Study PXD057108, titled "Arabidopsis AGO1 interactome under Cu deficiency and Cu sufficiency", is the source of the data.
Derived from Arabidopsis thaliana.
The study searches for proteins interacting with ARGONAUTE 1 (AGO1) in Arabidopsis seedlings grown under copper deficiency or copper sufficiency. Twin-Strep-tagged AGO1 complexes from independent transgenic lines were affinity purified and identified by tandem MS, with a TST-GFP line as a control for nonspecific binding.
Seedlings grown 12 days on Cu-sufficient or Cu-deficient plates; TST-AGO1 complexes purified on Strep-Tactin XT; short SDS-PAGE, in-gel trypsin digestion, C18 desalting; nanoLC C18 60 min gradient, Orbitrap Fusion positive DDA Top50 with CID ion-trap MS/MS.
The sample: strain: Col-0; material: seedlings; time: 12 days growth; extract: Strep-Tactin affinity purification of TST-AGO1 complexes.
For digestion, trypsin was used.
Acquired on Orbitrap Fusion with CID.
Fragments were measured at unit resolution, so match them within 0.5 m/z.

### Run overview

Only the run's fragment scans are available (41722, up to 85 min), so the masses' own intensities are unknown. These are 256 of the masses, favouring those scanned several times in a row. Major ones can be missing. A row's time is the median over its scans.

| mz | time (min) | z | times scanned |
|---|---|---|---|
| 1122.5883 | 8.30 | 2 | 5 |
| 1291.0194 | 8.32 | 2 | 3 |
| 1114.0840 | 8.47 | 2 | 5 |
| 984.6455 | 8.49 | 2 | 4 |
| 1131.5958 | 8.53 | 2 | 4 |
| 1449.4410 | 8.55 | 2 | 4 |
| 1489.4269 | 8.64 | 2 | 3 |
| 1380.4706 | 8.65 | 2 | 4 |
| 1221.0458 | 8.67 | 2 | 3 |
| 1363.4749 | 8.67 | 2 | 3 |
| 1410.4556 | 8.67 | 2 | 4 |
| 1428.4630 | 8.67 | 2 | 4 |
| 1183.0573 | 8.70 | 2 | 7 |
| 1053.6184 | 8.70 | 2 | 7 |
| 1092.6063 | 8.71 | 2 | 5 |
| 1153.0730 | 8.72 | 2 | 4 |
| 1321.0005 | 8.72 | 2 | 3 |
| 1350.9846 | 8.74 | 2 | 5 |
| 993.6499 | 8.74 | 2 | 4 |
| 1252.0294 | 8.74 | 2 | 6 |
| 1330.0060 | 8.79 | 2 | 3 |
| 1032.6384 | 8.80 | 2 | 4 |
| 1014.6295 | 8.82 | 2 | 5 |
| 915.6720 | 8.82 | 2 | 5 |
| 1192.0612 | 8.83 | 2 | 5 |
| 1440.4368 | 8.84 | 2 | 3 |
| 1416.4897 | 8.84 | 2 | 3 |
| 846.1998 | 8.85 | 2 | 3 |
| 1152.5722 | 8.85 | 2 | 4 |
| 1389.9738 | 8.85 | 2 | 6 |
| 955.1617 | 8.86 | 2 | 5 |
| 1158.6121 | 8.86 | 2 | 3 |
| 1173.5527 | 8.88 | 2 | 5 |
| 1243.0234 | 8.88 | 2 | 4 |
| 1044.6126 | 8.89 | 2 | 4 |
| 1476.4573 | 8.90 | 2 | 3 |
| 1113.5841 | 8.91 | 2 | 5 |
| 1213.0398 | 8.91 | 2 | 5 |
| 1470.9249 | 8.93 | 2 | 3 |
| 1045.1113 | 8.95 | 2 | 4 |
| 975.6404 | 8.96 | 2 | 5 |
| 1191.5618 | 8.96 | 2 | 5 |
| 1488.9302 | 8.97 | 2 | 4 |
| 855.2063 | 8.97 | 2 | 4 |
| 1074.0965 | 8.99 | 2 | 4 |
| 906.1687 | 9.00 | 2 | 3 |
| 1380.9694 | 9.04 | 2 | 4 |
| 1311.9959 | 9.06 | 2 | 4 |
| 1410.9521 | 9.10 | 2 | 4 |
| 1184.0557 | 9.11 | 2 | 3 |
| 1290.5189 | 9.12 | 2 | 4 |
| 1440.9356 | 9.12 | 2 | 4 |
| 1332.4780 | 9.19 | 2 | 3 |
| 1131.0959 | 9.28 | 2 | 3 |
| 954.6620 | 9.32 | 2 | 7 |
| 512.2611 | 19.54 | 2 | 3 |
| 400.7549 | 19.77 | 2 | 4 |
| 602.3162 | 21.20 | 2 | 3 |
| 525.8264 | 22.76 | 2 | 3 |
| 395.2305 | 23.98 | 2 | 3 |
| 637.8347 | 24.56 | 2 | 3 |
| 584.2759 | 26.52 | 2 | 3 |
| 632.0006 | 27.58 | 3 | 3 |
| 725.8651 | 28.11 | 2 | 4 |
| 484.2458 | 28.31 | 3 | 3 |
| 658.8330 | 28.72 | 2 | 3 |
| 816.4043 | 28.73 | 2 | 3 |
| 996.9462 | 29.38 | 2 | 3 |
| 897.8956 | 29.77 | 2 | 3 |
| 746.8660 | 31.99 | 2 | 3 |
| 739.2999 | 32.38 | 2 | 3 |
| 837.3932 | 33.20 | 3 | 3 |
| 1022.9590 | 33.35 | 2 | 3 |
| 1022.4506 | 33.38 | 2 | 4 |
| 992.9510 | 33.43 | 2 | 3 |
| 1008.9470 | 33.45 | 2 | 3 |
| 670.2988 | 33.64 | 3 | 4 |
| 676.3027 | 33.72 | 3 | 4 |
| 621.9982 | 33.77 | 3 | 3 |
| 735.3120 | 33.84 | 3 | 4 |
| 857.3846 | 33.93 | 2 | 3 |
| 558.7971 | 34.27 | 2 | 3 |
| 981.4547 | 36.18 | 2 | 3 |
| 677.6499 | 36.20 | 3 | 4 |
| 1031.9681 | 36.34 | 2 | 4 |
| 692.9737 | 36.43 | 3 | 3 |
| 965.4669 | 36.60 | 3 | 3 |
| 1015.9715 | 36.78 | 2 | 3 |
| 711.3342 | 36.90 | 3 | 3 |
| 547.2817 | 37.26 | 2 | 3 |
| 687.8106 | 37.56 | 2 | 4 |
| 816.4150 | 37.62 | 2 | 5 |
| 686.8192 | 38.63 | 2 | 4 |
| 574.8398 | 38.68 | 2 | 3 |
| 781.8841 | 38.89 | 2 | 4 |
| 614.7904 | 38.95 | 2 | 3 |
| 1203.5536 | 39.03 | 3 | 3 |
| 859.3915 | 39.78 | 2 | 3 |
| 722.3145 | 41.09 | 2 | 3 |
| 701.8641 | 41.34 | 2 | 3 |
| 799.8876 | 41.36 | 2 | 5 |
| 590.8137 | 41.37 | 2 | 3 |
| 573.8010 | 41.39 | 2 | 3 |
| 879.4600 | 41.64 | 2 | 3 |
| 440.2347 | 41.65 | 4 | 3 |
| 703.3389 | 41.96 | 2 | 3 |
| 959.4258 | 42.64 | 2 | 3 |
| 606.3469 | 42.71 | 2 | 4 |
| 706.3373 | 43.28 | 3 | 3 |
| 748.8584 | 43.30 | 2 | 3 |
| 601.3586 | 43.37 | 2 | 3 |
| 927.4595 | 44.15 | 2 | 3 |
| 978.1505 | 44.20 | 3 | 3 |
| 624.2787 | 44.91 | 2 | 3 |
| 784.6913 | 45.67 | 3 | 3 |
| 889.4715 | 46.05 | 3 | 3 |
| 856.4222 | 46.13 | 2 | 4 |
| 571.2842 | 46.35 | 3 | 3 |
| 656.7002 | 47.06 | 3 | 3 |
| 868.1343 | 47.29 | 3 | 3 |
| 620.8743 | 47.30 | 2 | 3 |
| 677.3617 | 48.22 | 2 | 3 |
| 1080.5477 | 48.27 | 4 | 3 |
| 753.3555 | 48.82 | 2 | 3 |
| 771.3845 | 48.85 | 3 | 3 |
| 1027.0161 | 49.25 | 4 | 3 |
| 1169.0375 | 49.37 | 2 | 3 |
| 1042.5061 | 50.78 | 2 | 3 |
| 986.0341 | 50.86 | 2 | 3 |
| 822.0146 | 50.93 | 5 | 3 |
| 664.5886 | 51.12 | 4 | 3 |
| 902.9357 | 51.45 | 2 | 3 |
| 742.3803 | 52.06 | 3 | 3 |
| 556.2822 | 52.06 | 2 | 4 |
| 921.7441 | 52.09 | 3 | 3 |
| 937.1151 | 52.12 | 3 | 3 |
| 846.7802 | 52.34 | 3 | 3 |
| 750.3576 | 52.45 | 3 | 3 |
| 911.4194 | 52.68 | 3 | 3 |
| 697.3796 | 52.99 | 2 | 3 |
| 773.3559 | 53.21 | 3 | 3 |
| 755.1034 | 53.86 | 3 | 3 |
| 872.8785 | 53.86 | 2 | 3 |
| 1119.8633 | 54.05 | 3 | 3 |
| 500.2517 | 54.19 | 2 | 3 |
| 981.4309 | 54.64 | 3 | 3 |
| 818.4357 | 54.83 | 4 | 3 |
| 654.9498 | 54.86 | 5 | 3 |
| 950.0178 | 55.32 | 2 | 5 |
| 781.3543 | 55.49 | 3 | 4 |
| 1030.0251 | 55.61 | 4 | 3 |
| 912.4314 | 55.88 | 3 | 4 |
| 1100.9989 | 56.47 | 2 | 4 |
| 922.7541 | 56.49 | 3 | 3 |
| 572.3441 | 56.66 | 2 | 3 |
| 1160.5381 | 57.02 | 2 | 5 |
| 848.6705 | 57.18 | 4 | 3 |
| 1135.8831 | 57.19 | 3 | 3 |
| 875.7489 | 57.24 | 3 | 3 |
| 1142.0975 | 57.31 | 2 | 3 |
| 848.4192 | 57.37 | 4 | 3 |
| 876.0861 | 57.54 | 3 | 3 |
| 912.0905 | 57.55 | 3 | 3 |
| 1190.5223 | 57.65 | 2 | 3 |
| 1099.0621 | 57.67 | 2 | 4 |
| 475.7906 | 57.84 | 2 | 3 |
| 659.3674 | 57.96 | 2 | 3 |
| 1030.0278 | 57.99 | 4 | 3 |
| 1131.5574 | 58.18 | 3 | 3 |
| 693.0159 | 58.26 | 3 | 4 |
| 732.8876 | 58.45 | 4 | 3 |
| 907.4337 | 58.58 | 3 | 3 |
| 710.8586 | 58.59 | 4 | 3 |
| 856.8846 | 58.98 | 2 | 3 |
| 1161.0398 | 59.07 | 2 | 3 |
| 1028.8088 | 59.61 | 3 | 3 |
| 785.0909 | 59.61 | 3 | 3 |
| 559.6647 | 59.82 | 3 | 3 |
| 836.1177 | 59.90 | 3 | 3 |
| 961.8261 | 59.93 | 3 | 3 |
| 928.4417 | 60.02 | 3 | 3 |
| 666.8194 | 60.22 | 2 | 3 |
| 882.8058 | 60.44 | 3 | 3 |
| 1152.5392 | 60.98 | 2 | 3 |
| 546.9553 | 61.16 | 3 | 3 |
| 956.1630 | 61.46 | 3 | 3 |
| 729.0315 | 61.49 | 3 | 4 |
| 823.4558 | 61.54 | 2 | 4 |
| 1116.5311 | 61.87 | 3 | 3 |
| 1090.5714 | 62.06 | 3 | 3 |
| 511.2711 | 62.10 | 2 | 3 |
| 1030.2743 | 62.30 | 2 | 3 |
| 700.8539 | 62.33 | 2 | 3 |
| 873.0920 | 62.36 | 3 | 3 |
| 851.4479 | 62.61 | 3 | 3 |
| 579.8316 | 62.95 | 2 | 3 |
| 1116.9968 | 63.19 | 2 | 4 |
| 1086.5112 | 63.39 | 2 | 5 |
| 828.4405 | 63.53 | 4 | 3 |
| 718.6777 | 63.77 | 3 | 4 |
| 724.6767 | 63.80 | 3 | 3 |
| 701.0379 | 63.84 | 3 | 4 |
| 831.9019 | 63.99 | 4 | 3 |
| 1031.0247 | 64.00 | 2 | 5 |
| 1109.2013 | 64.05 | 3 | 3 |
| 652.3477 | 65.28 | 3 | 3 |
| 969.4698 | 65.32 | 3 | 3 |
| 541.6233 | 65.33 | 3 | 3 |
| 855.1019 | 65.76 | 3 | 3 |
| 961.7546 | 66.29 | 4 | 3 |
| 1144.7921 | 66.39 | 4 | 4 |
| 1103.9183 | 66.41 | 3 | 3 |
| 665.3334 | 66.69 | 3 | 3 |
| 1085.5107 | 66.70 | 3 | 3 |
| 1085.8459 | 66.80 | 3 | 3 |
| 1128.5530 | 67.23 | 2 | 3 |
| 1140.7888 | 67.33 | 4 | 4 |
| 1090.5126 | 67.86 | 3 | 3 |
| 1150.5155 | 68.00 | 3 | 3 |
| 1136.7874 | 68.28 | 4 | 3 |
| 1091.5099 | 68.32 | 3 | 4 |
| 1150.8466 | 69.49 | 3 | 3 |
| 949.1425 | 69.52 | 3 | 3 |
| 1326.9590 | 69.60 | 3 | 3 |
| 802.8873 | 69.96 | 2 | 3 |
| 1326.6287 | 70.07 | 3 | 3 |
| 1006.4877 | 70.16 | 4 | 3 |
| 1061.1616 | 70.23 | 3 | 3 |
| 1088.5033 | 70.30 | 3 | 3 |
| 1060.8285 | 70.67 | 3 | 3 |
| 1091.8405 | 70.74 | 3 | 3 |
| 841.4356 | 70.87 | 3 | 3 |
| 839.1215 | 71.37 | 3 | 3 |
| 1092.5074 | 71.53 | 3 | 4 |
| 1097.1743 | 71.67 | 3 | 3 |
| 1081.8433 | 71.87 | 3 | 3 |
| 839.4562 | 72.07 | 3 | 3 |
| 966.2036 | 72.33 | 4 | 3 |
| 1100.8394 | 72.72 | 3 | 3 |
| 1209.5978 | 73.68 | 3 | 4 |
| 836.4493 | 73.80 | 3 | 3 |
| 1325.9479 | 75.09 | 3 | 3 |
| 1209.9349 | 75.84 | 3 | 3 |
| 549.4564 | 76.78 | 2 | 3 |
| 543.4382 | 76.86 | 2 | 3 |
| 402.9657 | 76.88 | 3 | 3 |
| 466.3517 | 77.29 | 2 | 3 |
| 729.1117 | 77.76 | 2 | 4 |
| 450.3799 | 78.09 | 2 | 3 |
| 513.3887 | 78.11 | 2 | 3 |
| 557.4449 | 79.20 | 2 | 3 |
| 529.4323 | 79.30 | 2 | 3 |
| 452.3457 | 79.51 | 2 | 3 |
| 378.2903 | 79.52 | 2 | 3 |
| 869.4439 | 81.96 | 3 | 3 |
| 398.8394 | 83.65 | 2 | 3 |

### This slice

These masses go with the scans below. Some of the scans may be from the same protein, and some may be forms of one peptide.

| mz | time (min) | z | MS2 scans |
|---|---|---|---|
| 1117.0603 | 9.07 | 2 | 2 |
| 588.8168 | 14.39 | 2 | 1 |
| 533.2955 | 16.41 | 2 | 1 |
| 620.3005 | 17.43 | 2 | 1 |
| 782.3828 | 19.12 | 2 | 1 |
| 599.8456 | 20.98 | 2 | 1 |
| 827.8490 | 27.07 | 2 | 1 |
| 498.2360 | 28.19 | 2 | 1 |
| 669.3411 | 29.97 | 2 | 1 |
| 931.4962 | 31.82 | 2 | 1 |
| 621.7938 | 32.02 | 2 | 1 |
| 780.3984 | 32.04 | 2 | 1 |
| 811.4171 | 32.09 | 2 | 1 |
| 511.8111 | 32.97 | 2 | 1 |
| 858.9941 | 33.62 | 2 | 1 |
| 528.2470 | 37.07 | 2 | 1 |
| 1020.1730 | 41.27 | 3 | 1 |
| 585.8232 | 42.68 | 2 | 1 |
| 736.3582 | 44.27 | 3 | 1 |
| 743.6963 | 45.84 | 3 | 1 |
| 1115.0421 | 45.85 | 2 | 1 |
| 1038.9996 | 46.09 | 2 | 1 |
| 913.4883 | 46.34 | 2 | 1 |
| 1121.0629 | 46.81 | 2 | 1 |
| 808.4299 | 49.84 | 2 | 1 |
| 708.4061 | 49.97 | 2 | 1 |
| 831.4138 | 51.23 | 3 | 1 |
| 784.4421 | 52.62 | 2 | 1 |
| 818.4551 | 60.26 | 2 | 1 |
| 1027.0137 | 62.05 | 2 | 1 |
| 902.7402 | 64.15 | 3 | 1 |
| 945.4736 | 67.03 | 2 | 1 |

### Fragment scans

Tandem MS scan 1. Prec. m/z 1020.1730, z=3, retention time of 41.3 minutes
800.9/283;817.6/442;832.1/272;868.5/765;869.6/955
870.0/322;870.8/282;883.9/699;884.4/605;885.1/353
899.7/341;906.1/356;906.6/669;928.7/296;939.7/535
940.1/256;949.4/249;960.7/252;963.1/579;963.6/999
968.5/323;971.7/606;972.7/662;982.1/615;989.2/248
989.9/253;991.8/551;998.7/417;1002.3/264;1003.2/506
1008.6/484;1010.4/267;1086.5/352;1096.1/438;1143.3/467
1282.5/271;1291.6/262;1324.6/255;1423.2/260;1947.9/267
Peaks accounted for:
869.6 → y9
968.5 → y10 +V
884.4 → y18²⁺
1143.3 → y23²⁺
906.1 → y27³⁺
1423.2 → y28²⁺ +E
949.4 → y28³⁺
1291.6 → b12
1086.5 → b21-H2O²⁺
1008.6 → b19-H2O²⁺ or y11-NH3
Interpretation: NVEAC[Carbamidomethyl]SLSSSQQPKPSFVSGVPN[Deamidated]SSAPPAK
Probability: 0.15
Other candidates: NVEAC[Carbamidomethyl]SLSSSQQPKPSFVSGVPNSSAPPAK via the M+1 peak, 0.10; NVEAC[Carbamidomethyl]SLSSSQQ[Deamidated]PKPSFVSGVPNSSAPPAK, 0.10; NVEAC[Carbamidomethyl]SLSSSQ[Deamidated]QPKPSFVSGVPNSSAPPAK, 0.10; another sequence or form, 0.55
Protein: Eukaryotic translation initiation factor 4G (EIF4G, Q76E23), if the peptide is right

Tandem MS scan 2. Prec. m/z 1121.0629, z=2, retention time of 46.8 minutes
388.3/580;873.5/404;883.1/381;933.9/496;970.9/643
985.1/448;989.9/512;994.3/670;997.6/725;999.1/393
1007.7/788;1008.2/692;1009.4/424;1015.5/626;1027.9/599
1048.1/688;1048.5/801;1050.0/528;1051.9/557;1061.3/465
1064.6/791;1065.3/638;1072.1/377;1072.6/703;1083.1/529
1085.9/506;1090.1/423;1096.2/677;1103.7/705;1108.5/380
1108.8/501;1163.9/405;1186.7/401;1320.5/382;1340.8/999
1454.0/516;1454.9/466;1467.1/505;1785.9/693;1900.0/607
Peaks accounted for:
1027.9 → y8
1340.8 → y11 +ALE
1454.0 → y12 +I
1085.9 → b10
1048.5 → b18²⁺
1454.9 → y12 isotope
Interpretation: VPFISEDIALEC[Carbamidomethyl]EGKDKYK
Probability: 0.90
Protein: Photosystem I reaction center subunit N, chloroplastic (PSAN, P49107)

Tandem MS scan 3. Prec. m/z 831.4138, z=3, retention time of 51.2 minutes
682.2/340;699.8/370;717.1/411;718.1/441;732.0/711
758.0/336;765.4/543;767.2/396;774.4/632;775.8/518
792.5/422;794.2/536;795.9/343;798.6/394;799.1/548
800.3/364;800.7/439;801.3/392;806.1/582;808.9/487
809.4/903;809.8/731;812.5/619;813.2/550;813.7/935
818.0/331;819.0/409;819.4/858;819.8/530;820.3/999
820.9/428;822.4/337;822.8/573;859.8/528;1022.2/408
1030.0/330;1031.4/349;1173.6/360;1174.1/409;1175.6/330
Peaks accounted for:
1175.6 → y11
1022.2 → y19²⁺
809.8 → b15²⁺
1173.6 → b22²⁺
Interpretation: NGDYSPSRLQAQTEAVNLLC[Carbamidomethyl]GAK
Probability: 0.90
Protein: 26S proteasome non-ATPase regulatory subunit 4 homolog (RPN10, P55034)

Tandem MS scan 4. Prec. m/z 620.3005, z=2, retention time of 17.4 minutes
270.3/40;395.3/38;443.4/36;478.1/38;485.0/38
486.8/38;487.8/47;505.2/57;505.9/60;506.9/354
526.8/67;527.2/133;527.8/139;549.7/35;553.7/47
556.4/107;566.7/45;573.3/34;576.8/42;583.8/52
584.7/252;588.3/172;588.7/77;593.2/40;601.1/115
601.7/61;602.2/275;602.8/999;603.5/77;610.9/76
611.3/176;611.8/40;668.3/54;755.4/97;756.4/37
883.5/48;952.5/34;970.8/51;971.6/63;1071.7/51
Peaks accounted for:
668.3 → y6
755.4 → y7 +S
883.5 → y8 +Q
1071.7 → y10 +TS
584.7 → y11²⁺ +P
270.3 → b3 +APT
952.5 → y9-H2O
527.2 → y10-H2O²⁺
611.3 → prec-H2O²⁺
756.4 → y7 isotope
Interpretation: APTSQSTVM[Oxidation]SSK
Probability: 0.99
Protein: Eukaryotic translation initiation factor 4G (EIF4G, Q76E23)

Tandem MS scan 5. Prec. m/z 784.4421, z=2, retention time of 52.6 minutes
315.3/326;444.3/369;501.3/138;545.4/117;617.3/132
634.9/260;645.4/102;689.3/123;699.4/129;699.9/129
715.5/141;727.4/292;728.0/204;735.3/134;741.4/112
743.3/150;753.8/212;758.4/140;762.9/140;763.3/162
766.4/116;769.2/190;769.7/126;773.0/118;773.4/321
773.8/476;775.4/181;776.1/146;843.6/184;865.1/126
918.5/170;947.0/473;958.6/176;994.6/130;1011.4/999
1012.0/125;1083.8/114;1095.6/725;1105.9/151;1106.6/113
Peaks accounted for:
444.3 → y4
545.4 → y5 +T
715.5 → y7 +AV
843.6 → y8 +K
958.6 → y9 +D
634.9 → y11²⁺ +YF
699.4 → y12²⁺ +E
1106.6 → b10-H2O
775.4 → prec-H2O²⁺
Interpretation: VAEYFDKAVTIALK
Probability: 0.99
Protein: Serine hydroxymethyltransferase 1, mitochondrial (SHM1, Q9SZJ5)

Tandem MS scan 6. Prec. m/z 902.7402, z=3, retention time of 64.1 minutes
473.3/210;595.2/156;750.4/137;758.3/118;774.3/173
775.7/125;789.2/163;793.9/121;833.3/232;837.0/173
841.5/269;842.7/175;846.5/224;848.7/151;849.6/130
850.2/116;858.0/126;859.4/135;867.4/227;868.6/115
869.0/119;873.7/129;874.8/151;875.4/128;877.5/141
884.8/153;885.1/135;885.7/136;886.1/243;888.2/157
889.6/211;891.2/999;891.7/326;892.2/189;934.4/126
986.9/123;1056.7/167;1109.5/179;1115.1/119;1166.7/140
Peaks accounted for: none
Interpretation: no peptide assigned

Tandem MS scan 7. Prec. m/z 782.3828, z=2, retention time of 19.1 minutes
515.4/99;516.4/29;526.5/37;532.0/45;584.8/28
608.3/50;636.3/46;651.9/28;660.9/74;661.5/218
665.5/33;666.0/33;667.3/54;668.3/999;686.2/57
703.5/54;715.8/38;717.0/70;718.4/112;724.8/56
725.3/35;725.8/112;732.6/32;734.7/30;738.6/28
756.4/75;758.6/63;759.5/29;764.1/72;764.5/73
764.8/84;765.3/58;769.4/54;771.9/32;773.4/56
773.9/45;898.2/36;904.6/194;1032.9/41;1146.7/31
Peaks accounted for:
661.5 → y5
904.6 → y8 +GAD
718.4 → y13²⁺
Interpretation: KDSSNKGADNQLMR
Probability: 0.99
Protein: Eukaryotic translation initiation factor 4G (EIF4G, Q76E23)

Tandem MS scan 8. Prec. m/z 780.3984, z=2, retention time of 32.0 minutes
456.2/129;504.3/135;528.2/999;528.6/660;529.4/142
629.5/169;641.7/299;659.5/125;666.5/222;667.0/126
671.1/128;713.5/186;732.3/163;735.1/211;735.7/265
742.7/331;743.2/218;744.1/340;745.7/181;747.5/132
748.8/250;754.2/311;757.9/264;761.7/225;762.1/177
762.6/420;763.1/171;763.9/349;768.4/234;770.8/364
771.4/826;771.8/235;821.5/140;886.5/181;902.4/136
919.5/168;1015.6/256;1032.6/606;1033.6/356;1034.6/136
Peaks accounted for:
528.2 → y5
641.7 → y6 +L
886.5 → y9 +SSA
1033.6 → y10 +M[Oxidation]
919.5 → b9
1032.6 → b10 +L
902.4 → b9-NH3
1015.6 → b10-NH3 or y10-H2O
771.4 → prec-H2O²⁺
1034.6 → y10 isotope
Interpretation: NAQNVM[Oxidation]SSALPVNAK
Probability: 0.90
Protein: Eukaryotic translation initiation factor 4G (EIF4G, Q76E23)

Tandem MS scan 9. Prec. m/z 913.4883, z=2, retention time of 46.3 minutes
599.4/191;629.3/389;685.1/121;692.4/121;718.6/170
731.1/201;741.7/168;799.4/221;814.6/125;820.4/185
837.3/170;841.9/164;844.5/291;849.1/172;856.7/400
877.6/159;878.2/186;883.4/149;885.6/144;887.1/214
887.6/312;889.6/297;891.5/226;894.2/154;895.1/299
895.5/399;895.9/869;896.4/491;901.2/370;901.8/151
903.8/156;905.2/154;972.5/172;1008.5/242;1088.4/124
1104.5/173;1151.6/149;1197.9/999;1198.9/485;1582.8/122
Peaks accounted for:
844.5 → y7
972.5 → y8 +Q
1197.9 → y10 +PK
599.4 → y10²⁺
814.6 → y14²⁺
629.3 → b6
837.3 → b8-NH3
1198.9 → y10 isotope
Interpretation: TPSEVDPKQLQDLSIR
Probability: 0.90
Protein: Aspartate--tRNA ligase, chloroplastic/mitochondrial (At4g33760, F4JJT9)

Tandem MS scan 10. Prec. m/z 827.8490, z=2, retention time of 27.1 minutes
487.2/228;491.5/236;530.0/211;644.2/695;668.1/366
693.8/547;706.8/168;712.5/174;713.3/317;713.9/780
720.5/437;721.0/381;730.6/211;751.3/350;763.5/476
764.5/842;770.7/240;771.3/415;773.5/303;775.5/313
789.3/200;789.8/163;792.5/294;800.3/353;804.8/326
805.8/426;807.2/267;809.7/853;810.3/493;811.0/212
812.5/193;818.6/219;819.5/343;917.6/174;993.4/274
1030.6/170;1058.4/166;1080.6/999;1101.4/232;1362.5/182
Peaks accounted for:
491.5 → y4
764.5 → y6 +C[Carbamidomethyl]I
993.4 → y8 +DN
1080.6 → y9 +S
712.5 → y12²⁺ +DEV
1362.5 → b13-NH3
Interpretation: GSSDEVSDNC[Carbamidomethyl]INTEK
Probability: 0.90
Protein: Eukaryotic translation initiation factor 4G (EIF4G, Q76E23)

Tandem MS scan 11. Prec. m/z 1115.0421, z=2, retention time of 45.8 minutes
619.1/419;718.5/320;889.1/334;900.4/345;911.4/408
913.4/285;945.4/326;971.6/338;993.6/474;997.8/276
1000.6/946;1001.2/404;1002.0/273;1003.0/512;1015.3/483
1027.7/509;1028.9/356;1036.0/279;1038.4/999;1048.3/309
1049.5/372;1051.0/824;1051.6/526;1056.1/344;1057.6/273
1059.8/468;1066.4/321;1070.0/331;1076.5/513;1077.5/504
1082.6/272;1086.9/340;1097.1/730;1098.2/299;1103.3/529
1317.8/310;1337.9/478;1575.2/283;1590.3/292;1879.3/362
Peaks accounted for:
619.1 → y6
718.5 → y7 +V
1103.3 → y10 +QEQ
1059.8 → y19²⁺
945.4 → b9-H2O
997.8 → b18-NH3²⁺ or b18-H2O²⁺
Interpretation: [Gln->pyro-Glu]-QATTSEYKAYQEQVLSNSAK
Probability: 0.85
Other candidates: another sequence or form, 0.15
Protein: Serine hydroxymethyltransferase 1, mitochondrial (SHM1, Q9SZJ5)

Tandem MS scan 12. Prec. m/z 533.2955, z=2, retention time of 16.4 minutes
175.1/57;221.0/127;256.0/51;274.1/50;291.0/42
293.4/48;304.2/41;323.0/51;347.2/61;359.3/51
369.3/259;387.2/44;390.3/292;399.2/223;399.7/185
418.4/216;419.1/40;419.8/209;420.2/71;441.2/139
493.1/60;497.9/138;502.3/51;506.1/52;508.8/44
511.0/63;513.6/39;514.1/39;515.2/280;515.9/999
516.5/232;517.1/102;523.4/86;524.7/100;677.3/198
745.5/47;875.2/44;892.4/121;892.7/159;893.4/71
Peaks accounted for: none
Interpretation: no confident match

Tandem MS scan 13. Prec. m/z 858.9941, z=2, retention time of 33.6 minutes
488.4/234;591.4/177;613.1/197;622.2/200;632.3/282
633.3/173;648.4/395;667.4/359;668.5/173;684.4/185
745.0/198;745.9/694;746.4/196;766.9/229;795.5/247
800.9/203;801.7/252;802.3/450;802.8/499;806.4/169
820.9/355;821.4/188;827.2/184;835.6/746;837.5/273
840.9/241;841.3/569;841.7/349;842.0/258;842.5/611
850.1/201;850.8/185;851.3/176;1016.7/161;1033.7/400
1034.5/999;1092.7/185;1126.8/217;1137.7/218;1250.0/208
Peaks accounted for:
667.4 → y6
835.6 → y8 +PA
1033.7 → y10 +PT
745.9 → y14²⁺
684.4 → b6
1016.7 → y10-NH3
850.1 → prec-H2O²⁺
668.5 → y6 isotope
Interpretation: VKLQSQPTPAPGQLPR
Probability: 0.90
Protein: Mitochondrial carnitine/acylcarnitine carrier-like protein (BOU, Q93XM7)

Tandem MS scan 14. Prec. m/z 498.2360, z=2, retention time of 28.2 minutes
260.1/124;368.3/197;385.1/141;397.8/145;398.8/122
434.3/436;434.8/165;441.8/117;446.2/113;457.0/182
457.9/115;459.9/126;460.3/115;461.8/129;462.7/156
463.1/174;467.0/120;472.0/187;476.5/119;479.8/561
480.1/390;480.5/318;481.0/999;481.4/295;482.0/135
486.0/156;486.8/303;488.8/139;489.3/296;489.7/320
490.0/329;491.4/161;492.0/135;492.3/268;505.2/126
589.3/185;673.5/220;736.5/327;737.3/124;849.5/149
Peaks accounted for:
460.3 → y4
589.3 → y5 +E
736.5 → y6 +F
434.3 → y7²⁺ +M
463.1 → y8²⁺ +G
260.1 → b3 +AGM
849.5 → b8
489.7 → prec-H2O²⁺
737.3 → y6 isotope
Interpretation: AGMFENAQK
Probability: 0.99
Protein: Small ribosomal subunit protein mS78 (rPPR3a) (At1g55890, Q9LG23)

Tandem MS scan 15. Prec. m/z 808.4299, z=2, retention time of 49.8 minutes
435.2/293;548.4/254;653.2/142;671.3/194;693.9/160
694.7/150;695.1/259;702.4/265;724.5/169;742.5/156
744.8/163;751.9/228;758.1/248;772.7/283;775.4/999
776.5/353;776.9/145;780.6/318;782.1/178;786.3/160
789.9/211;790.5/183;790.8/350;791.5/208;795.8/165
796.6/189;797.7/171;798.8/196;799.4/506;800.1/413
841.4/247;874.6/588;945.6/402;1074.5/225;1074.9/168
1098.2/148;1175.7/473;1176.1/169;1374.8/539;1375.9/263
Peaks accounted for:
435.2 → y4
548.4 → y5 +L
775.4 → y7 +NL
874.6 → y8 +V
945.6 → y9 +A
1074.5 → y10 +E
1175.7 → y11 +T
1374.8 → y13 +AQ
751.9 → y14²⁺ +Q
671.3 → b6
742.5 → b7 +A
841.4 → b8 +V
724.5 → b7-H2O
799.4 → prec-H2O²⁺
776.5 → y7 isotope
1375.9 → y13 isotope
Interpretation: LQAQTEAVNLLC[Carbamidomethyl]GAK
Probability: 0.99
Protein: 26S proteasome non-ATPase regulatory subunit 4 homolog (RPN10, P55034)

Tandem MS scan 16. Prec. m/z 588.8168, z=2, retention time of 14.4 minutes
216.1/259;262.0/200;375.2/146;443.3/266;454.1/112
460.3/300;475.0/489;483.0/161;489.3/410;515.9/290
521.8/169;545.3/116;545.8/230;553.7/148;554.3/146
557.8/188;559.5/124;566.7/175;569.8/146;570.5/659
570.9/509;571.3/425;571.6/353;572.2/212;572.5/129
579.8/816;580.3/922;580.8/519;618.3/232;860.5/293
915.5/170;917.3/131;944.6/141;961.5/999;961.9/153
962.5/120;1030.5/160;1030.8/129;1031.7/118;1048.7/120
Peaks accounted for:
262.0 → y2 +DK
489.3 → y4 +LN
618.3 → y5 +E
860.5 → y7 +NK
961.5 → y8 +T
545.3 → y9²⁺ +K
216.1 → b2 +SK
915.5 → b8
1030.5 → b9 +D
515.9 → b9²⁺
580.3 → prec-H2O²⁺
Interpretation: SKTNKELNDK
Probability: 0.99
Protein: Photosystem I reaction center subunit N, chloroplastic (PSAN, P49107)

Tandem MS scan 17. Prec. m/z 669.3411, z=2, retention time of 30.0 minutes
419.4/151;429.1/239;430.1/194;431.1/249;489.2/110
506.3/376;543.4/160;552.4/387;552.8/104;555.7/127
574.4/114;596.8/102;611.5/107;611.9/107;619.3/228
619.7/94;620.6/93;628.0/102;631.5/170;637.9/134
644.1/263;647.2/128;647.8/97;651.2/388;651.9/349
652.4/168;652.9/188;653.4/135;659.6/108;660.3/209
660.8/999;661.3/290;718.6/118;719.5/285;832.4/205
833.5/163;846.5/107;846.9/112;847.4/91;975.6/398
Peaks accounted for:
419.4 → y4
506.3 → y5 +S
619.3 → y6 +L
718.6 → y7 +V
846.5 → y8 +Q
975.6 → y9 +E
552.4 → y10²⁺ +Q
719.5 → b6
832.4 → b7 +L
489.2 → y5-NH3
660.8 → prec-H2O²⁺
Interpretation: AYQEQVLSNSAK
Probability: 0.99
Protein: Serine hydroxymethyltransferase 1, mitochondrial (SHM1, Q9SZJ5)

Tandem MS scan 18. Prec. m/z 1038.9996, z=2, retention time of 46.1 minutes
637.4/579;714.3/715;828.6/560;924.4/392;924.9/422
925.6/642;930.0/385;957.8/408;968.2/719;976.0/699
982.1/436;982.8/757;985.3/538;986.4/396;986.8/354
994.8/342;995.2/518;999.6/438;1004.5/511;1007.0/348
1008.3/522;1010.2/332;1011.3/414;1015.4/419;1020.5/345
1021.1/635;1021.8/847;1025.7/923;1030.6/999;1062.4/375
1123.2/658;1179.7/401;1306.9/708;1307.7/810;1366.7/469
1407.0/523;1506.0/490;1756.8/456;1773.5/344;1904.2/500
Peaks accounted for:
714.3 → y6
828.6 → y7 +N
1306.9 → y11
982.1 → y17²⁺
Interpretation: NETEVVVNYNSNPVDVER
Probability: 0.90
Protein: Gb|AAF19572.1 (Q9FF64)

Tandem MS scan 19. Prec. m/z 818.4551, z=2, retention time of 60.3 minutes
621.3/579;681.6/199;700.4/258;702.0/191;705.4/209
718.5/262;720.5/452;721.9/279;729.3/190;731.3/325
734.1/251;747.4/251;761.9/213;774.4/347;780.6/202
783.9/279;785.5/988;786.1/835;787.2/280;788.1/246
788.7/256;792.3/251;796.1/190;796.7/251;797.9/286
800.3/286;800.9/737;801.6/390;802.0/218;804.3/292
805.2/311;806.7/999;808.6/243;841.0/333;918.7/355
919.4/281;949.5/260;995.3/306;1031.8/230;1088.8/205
Peaks accounted for:
621.3 → y5
720.5 → y6 +V
918.7 → y8 +VV
1031.8 → y9 +L
718.5 → b7
700.4 → b7-H2O
Interpretation: LLAGSYLVVVTESER
Probability: 0.90
Protein: Phosphoinositide phosphatase SAC7 (SAC7, Q9C5G5)

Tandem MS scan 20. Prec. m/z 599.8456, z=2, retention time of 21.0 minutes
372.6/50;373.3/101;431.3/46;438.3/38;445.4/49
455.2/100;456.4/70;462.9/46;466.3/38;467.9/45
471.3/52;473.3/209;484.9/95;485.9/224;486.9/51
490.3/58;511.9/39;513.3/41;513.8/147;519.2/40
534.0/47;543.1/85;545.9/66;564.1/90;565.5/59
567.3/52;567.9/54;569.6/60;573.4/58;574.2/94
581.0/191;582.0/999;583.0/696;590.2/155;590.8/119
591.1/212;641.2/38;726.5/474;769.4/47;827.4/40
Peaks accounted for:
471.3 → y4
726.5 → y7 +PAS
513.8 → y10²⁺ +SNV
473.3 → b5
827.4 → b9
455.2 → b5-H2O
445.4 → a5
591.1 → prec-H2O²⁺
Interpretation: TASNVPASVPKK
Probability: 0.90
Protein: Eukaryotic translation initiation factor 4G (EIF4G, Q76E23)

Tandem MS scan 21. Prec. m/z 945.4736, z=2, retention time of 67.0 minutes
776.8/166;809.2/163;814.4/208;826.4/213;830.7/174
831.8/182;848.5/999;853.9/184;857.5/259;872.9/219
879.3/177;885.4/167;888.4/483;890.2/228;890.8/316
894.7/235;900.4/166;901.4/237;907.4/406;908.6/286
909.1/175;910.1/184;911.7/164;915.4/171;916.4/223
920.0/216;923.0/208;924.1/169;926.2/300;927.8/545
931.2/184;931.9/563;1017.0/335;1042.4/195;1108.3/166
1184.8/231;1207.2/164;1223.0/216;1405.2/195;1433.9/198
Peaks accounted for:
848.5 → y7
1042.4 → b10
1433.9 → b13 +PFF
Interpretation: GVLDVGNNC[Carbamidomethyl]IPFFPGQR
Probability: 0.60
Other candidates: another sequence or form, 0.40
Protein: Uncharacterized protein At4g06744 (At4g06744, Q8W3M4), if the peptide is right

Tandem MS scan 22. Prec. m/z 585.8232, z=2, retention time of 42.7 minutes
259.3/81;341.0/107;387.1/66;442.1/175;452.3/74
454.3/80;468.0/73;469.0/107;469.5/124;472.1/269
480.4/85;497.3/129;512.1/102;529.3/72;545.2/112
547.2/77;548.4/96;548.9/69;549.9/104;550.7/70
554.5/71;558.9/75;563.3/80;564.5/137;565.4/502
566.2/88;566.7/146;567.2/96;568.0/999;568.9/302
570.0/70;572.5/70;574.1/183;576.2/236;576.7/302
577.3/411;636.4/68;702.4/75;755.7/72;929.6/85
Peaks accounted for:
702.4 → y6
929.6 → y8 +LN
469.5 → b4
259.3 → y2-H2O
387.1 → y3-H2O
452.3 → b4-NH3
564.5 → b5-H2O
565.4 → b5-NH3
554.5 → a5
576.7 → prec-H2O²⁺
Interpretation: LKLNLPSQEE
Probability: 0.90
Protein: Small ribosomal subunit protein mS78 (rPPR3a) (At1g55890, Q9LG23)

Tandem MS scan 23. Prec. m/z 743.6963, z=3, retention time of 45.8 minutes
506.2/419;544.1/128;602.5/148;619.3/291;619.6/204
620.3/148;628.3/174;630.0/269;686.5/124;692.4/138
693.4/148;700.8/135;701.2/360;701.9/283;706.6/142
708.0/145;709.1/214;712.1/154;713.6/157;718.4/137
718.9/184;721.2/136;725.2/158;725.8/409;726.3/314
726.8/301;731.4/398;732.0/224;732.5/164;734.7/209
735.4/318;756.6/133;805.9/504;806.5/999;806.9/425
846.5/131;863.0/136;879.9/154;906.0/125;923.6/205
Against scan 17, this peptide measures about 891.40 Da heavier. The peaks in common include scan 17's y5, y6, y7 and y8.
Peaks accounted for:
506.2 → y5
619.3 → y6 +L
718.4 → y7 +V
846.5 → y8 +Q
692.4 → b12²⁺
756.6 → b13²⁺ +Q
805.9 → b14²⁺ +V
906.0 → b16²⁺ +LS
Interpretation: [Gln->pyro-Glu]-QATTSEYKAYQEQVLSNSAK
Probability: 0.90
Protein: Serine hydroxymethyltransferase 1, mitochondrial (SHM1, Q9SZJ5)

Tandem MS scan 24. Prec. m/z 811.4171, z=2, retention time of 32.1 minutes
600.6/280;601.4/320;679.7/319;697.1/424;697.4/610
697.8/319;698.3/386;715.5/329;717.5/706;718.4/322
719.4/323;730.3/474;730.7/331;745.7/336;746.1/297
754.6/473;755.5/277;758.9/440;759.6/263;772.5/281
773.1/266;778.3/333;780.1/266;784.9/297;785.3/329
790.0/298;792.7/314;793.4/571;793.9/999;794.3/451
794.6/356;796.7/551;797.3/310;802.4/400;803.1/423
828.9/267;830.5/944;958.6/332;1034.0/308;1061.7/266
Peaks accounted for:
717.5 → y6
830.5 → y7 +I
958.6 → y8 +K
802.4 → prec-H2O²⁺
718.4 → y6 isotope
Interpretation: YAGDQEKIQLETAR
Probability: 0.90
Protein: ALBINO3-like protein 1, chloroplastic (ALB4, Q9FYL3)

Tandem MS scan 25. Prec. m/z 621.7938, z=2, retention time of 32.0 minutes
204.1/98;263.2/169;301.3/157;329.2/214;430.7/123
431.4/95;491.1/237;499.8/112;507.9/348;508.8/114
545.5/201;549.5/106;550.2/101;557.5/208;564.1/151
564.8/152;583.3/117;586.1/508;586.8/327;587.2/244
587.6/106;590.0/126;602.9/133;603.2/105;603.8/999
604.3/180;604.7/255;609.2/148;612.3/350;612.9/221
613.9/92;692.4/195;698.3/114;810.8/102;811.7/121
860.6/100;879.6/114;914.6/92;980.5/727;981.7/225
Peaks accounted for:
329.2 → y3 +PGR
692.4 → y6 +FSE
980.5 → y9 +SSN
263.2 → b2 +YV
698.3 → b6
612.3 → prec-H2O²⁺
Interpretation: YVSSNFSEPGR
Probability: 0.90
Protein: Autophagy-related protein 13a (ATG13A, Q9SCK0)

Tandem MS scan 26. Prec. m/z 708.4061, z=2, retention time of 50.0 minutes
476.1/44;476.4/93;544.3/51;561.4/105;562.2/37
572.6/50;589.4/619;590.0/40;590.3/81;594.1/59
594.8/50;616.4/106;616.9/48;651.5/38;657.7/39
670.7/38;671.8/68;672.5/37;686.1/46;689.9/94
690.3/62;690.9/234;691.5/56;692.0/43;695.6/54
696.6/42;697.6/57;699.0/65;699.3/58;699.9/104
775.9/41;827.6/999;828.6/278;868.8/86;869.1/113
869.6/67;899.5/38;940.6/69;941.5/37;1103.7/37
Peaks accounted for:
827.6 → y8
940.6 → y9 +I
1103.7 → y10 +Y
616.4 → y11²⁺ +Q
476.4 → b4
589.4 → b5 +I
561.4 → a5
828.6 → y8 isotope
941.5 → y9 isotope
Interpretation: LAQYIPLNGGTLR
Probability: 0.99
Protein: Probable pectin methyltransferase QUA3 (QUA3, Q93W95)

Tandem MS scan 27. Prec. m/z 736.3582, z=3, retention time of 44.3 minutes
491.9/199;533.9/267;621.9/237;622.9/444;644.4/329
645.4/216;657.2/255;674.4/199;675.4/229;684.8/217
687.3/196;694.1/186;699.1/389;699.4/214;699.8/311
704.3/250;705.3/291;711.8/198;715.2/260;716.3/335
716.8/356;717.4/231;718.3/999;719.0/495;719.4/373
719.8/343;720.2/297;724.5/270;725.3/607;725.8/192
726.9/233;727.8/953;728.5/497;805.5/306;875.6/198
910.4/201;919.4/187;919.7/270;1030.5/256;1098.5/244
Peaks accounted for:
805.5 → y7
919.4 → y8 +N
533.9 → y9²⁺ +F
699.4 → y12²⁺ +PSF
919.7 → y16²⁺
910.4 → b16²⁺ or y16-H2O²⁺
Interpretation: KLQNPNDPSFFNC[Carbamidomethyl]DAALQK
Probability: 0.90
Protein: SWI/SNF complex component SNF12 homolog (At5g14170, Q9FMT4)

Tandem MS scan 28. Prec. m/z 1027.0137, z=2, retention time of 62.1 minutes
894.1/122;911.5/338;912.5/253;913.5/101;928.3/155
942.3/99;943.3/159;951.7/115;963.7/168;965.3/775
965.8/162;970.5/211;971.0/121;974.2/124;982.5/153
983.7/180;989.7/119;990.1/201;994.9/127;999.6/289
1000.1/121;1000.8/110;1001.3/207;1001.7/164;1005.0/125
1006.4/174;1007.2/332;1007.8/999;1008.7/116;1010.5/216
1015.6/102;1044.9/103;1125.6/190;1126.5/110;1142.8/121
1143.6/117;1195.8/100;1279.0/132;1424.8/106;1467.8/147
Peaks accounted for:
911.5 → y9
1010.5 → y10 +V
1125.6 → y11 +D
983.7 → y19²⁺
928.3 → b9
1142.8 → b11 +DV
912.5 → y9 isotope
1126.5 → y11 isotope
Interpretation: SAVSEIVEIDVPASAGSYMK
Probability: 0.60
Other candidates: another sequence or form, 0.40
Protein: RING-type domain-containing protein (AN1_LOCUS7867, A0A654EU98), if the peptide is right

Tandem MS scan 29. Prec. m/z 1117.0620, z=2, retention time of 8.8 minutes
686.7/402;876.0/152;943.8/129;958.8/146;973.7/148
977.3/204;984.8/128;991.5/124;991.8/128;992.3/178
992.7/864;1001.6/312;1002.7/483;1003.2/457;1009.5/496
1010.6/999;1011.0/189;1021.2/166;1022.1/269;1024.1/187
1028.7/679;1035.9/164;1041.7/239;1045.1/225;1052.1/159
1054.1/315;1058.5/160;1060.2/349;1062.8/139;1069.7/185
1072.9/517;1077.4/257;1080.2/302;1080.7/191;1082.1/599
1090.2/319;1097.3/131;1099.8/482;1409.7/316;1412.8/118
Peaks accounted for: none
Interpretation: no reliable match

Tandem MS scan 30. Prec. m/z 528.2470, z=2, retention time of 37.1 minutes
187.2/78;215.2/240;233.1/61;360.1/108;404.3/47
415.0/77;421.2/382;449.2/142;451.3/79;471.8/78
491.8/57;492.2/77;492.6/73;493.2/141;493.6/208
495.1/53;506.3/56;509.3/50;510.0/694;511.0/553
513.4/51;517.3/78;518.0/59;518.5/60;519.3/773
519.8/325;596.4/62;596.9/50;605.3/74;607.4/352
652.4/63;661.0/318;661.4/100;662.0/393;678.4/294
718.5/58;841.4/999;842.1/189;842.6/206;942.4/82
Peaks accounted for:
421.2 → y3 +MDR
492.2 → y4 +A
607.4 → y5 +D
678.4 → y6 +A
841.4 → y7 +Y
942.4 → y8 +T
471.8 → y8²⁺
215.2 → b2 +LT
449.2 → b4 +YA
404.3 → y3-NH3
661.4 → y6-NH3
360.1 → b3-H2O
187.2 → a2
519.3 → prec-H2O²⁺
Interpretation: LTYADAMDR
Probability: 0.99
Protein: Aspartate--tRNA ligase, chloroplastic/mitochondrial (At4g33760, F4JJT9)

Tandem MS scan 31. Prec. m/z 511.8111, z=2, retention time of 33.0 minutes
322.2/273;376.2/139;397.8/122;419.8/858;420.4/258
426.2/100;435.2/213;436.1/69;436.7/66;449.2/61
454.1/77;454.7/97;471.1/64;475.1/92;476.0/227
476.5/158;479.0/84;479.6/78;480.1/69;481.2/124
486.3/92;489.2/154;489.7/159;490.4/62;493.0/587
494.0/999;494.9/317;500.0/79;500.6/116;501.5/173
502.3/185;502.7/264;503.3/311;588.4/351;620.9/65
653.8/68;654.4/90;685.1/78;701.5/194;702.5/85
Peaks accounted for:
376.2 → y3 +NSR
489.2 → y4 +L
588.4 → y5 +V
701.5 → y6 +I
419.8 → y7²⁺ +H
476.5 → y8²⁺ +L
322.2 → b3 +ALH
435.2 → b4 +I
502.7 → prec-H2O²⁺
436.1 → b4 isotope
702.5 → y6 isotope
Interpretation: ALHIVLNSR
Probability: 0.99
Protein: Autophagy-related protein 13a (ATG13A, Q9SCK0)

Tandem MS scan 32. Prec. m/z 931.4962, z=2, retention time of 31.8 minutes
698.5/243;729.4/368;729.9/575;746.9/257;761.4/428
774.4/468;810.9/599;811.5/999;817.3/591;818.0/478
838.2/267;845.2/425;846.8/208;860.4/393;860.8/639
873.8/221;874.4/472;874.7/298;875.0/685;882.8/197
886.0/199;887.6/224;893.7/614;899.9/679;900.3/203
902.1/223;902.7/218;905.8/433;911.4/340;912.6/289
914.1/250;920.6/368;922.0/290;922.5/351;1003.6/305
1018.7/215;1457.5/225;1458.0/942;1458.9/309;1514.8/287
Peaks accounted for:
860.8 → y8
1018.7 → y10 +SA
1458.0 → y14
729.4 → y14²⁺
875.0 → y16²⁺ +KY
698.5 → b6-H2O
922.5 → prec-H2O²⁺
1458.9 → y14 isotope
Interpretation: LKYPLTQSAPSTQNSAR
Probability: 0.90
Protein: Dem-like protein (At4g33400, Q9SZB7)

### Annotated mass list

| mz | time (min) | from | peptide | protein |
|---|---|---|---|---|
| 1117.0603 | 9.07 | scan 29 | unlabelled | - |
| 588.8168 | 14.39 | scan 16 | SKTNKELNDK | PSAN |
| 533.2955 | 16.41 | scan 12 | unlabelled | - |
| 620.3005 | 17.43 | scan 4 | APTSQSTVM[Oxidation]SSK | EIF4G |
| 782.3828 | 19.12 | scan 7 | KDSSNKGADNQLMR | EIF4G |
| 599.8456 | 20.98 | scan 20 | TASNVPASVPKK | EIF4G |
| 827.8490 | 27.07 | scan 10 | GSSDEVSDNC[Carbamidomethyl]INTEK | EIF4G |
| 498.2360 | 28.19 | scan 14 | AGMFENAQK | At1g55890 |
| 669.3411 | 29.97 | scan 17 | AYQEQVLSNSAK | SHM1 |
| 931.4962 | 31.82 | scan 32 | LKYPLTQSAPSTQNSAR | Dem-like protein (Q9SZB7) |
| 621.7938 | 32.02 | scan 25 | YVSSNFSEPGR | ATG13A |
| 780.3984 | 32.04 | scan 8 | NAQNVM[Oxidation]SSALPVNAK | EIF4G |
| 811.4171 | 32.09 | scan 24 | YAGDQEKIQLETAR | ALB4 |
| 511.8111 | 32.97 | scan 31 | ALHIVLNSR | ATG13A |
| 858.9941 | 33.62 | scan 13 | VKLQSQPTPAPGQLPR | BOU |
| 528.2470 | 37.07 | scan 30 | LTYADAMDR | At4g33760 |
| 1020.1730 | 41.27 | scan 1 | NVEAC[Carbamidomethyl]SLSSSQQPKPSFVSGVPN[Deamidated]SSAPPAK (only a guess) | EIF4G, if the peptide is right |
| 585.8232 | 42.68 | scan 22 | LKLNLPSQEE | At1g55890 |
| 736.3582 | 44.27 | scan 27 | KLQNPNDPSFFNC[Carbamidomethyl]DAALQK | At5g14170 |
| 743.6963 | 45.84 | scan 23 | [Gln->pyro-Glu]-QATTSEYKAYQEQVLSNSAK | SHM1 |
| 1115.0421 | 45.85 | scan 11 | [Gln->pyro-Glu]-QATTSEYKAYQEQVLSNSAK | SHM1 |
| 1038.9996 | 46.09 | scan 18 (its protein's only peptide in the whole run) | NETEVVVNYNSNPVDVER | Gb|AAF19572.1 (Q9FF64) (rests on one peptide) |
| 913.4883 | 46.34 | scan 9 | TPSEVDPKQLQDLSIR | At4g33760 |
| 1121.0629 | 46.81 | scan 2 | VPFISEDIALEC[Carbamidomethyl]EGKDKYK | PSAN |
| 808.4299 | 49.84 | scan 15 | LQAQTEAVNLLC[Carbamidomethyl]GAK | RPN10 |
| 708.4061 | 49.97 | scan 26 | LAQYIPLNGGTLR | QUA3 |
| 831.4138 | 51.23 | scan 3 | NGDYSPSRLQAQTEAVNLLC[Carbamidomethyl]GAK | RPN10 |
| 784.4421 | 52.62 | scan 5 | VAEYFDKAVTIALK | SHM1 |
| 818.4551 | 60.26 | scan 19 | LLAGSYLVVVTESER | SAC7 |
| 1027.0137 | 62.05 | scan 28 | SAVSEIVEIDVPASAGSYMK (uncertain) | RING-type domain-containing protein (A0A654EU98), if the peptide is right |
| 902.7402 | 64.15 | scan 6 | unlabelled | - |
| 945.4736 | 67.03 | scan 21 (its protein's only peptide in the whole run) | GVLDVGNNC[Carbamidomethyl]IPFFPGQR (uncertain) | At4g06744, if the peptide is right (rests on one peptide) |

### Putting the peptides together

- Scans 2 and 16: 2 peptides of Photosystem I reaction center subunit N, chloroplastic (PSAN, P49107). These scans cover residues 96-105 and 144-162 of its 171 residues.
- Scans 3 and 15: 2 peptides of 26S proteasome non-ATPase regulatory subunit 4 homolog (RPN10, P55034). These scans cover residues 18-40 of its 386 residues.
- Scans 4, 7, 8, 10 and 20: 5 peptides of Eukaryotic translation initiation factor 4G (EIF4G, Q76E23). These scans cover residues 130-141, 200-224, 504-518 and 904-918 of its 1727 residues. Scan 1 may belong here too.
- Scans 5, 11, 17 and 23: 3 peptides of Serine hydroxymethyltransferase 1, mitochondrial (SHM1, Q9SZJ5). These scans cover residues 346-365 and 449-462 of its 517 residues.
- Scans 9 and 30: 2 peptides of Aspartate--tRNA ligase, chloroplastic/mitochondrial (At4g33760, F4JJT9). These scans cover residues 353-361 and 647-662 of its 664 residues.
- Scans 14 and 22: 2 peptides of Small ribosomal subunit protein mS78 (rPPR3a) (At1g55890, Q9LG23). These scans cover residues 122-130 and 389-398 of its 398 residues.
- Scans 25 and 31: 2 peptides of Autophagy-related protein 13a (ATG13A, Q9SCK0). These scans cover residues 25-33 and 380-390 of its 603 residues.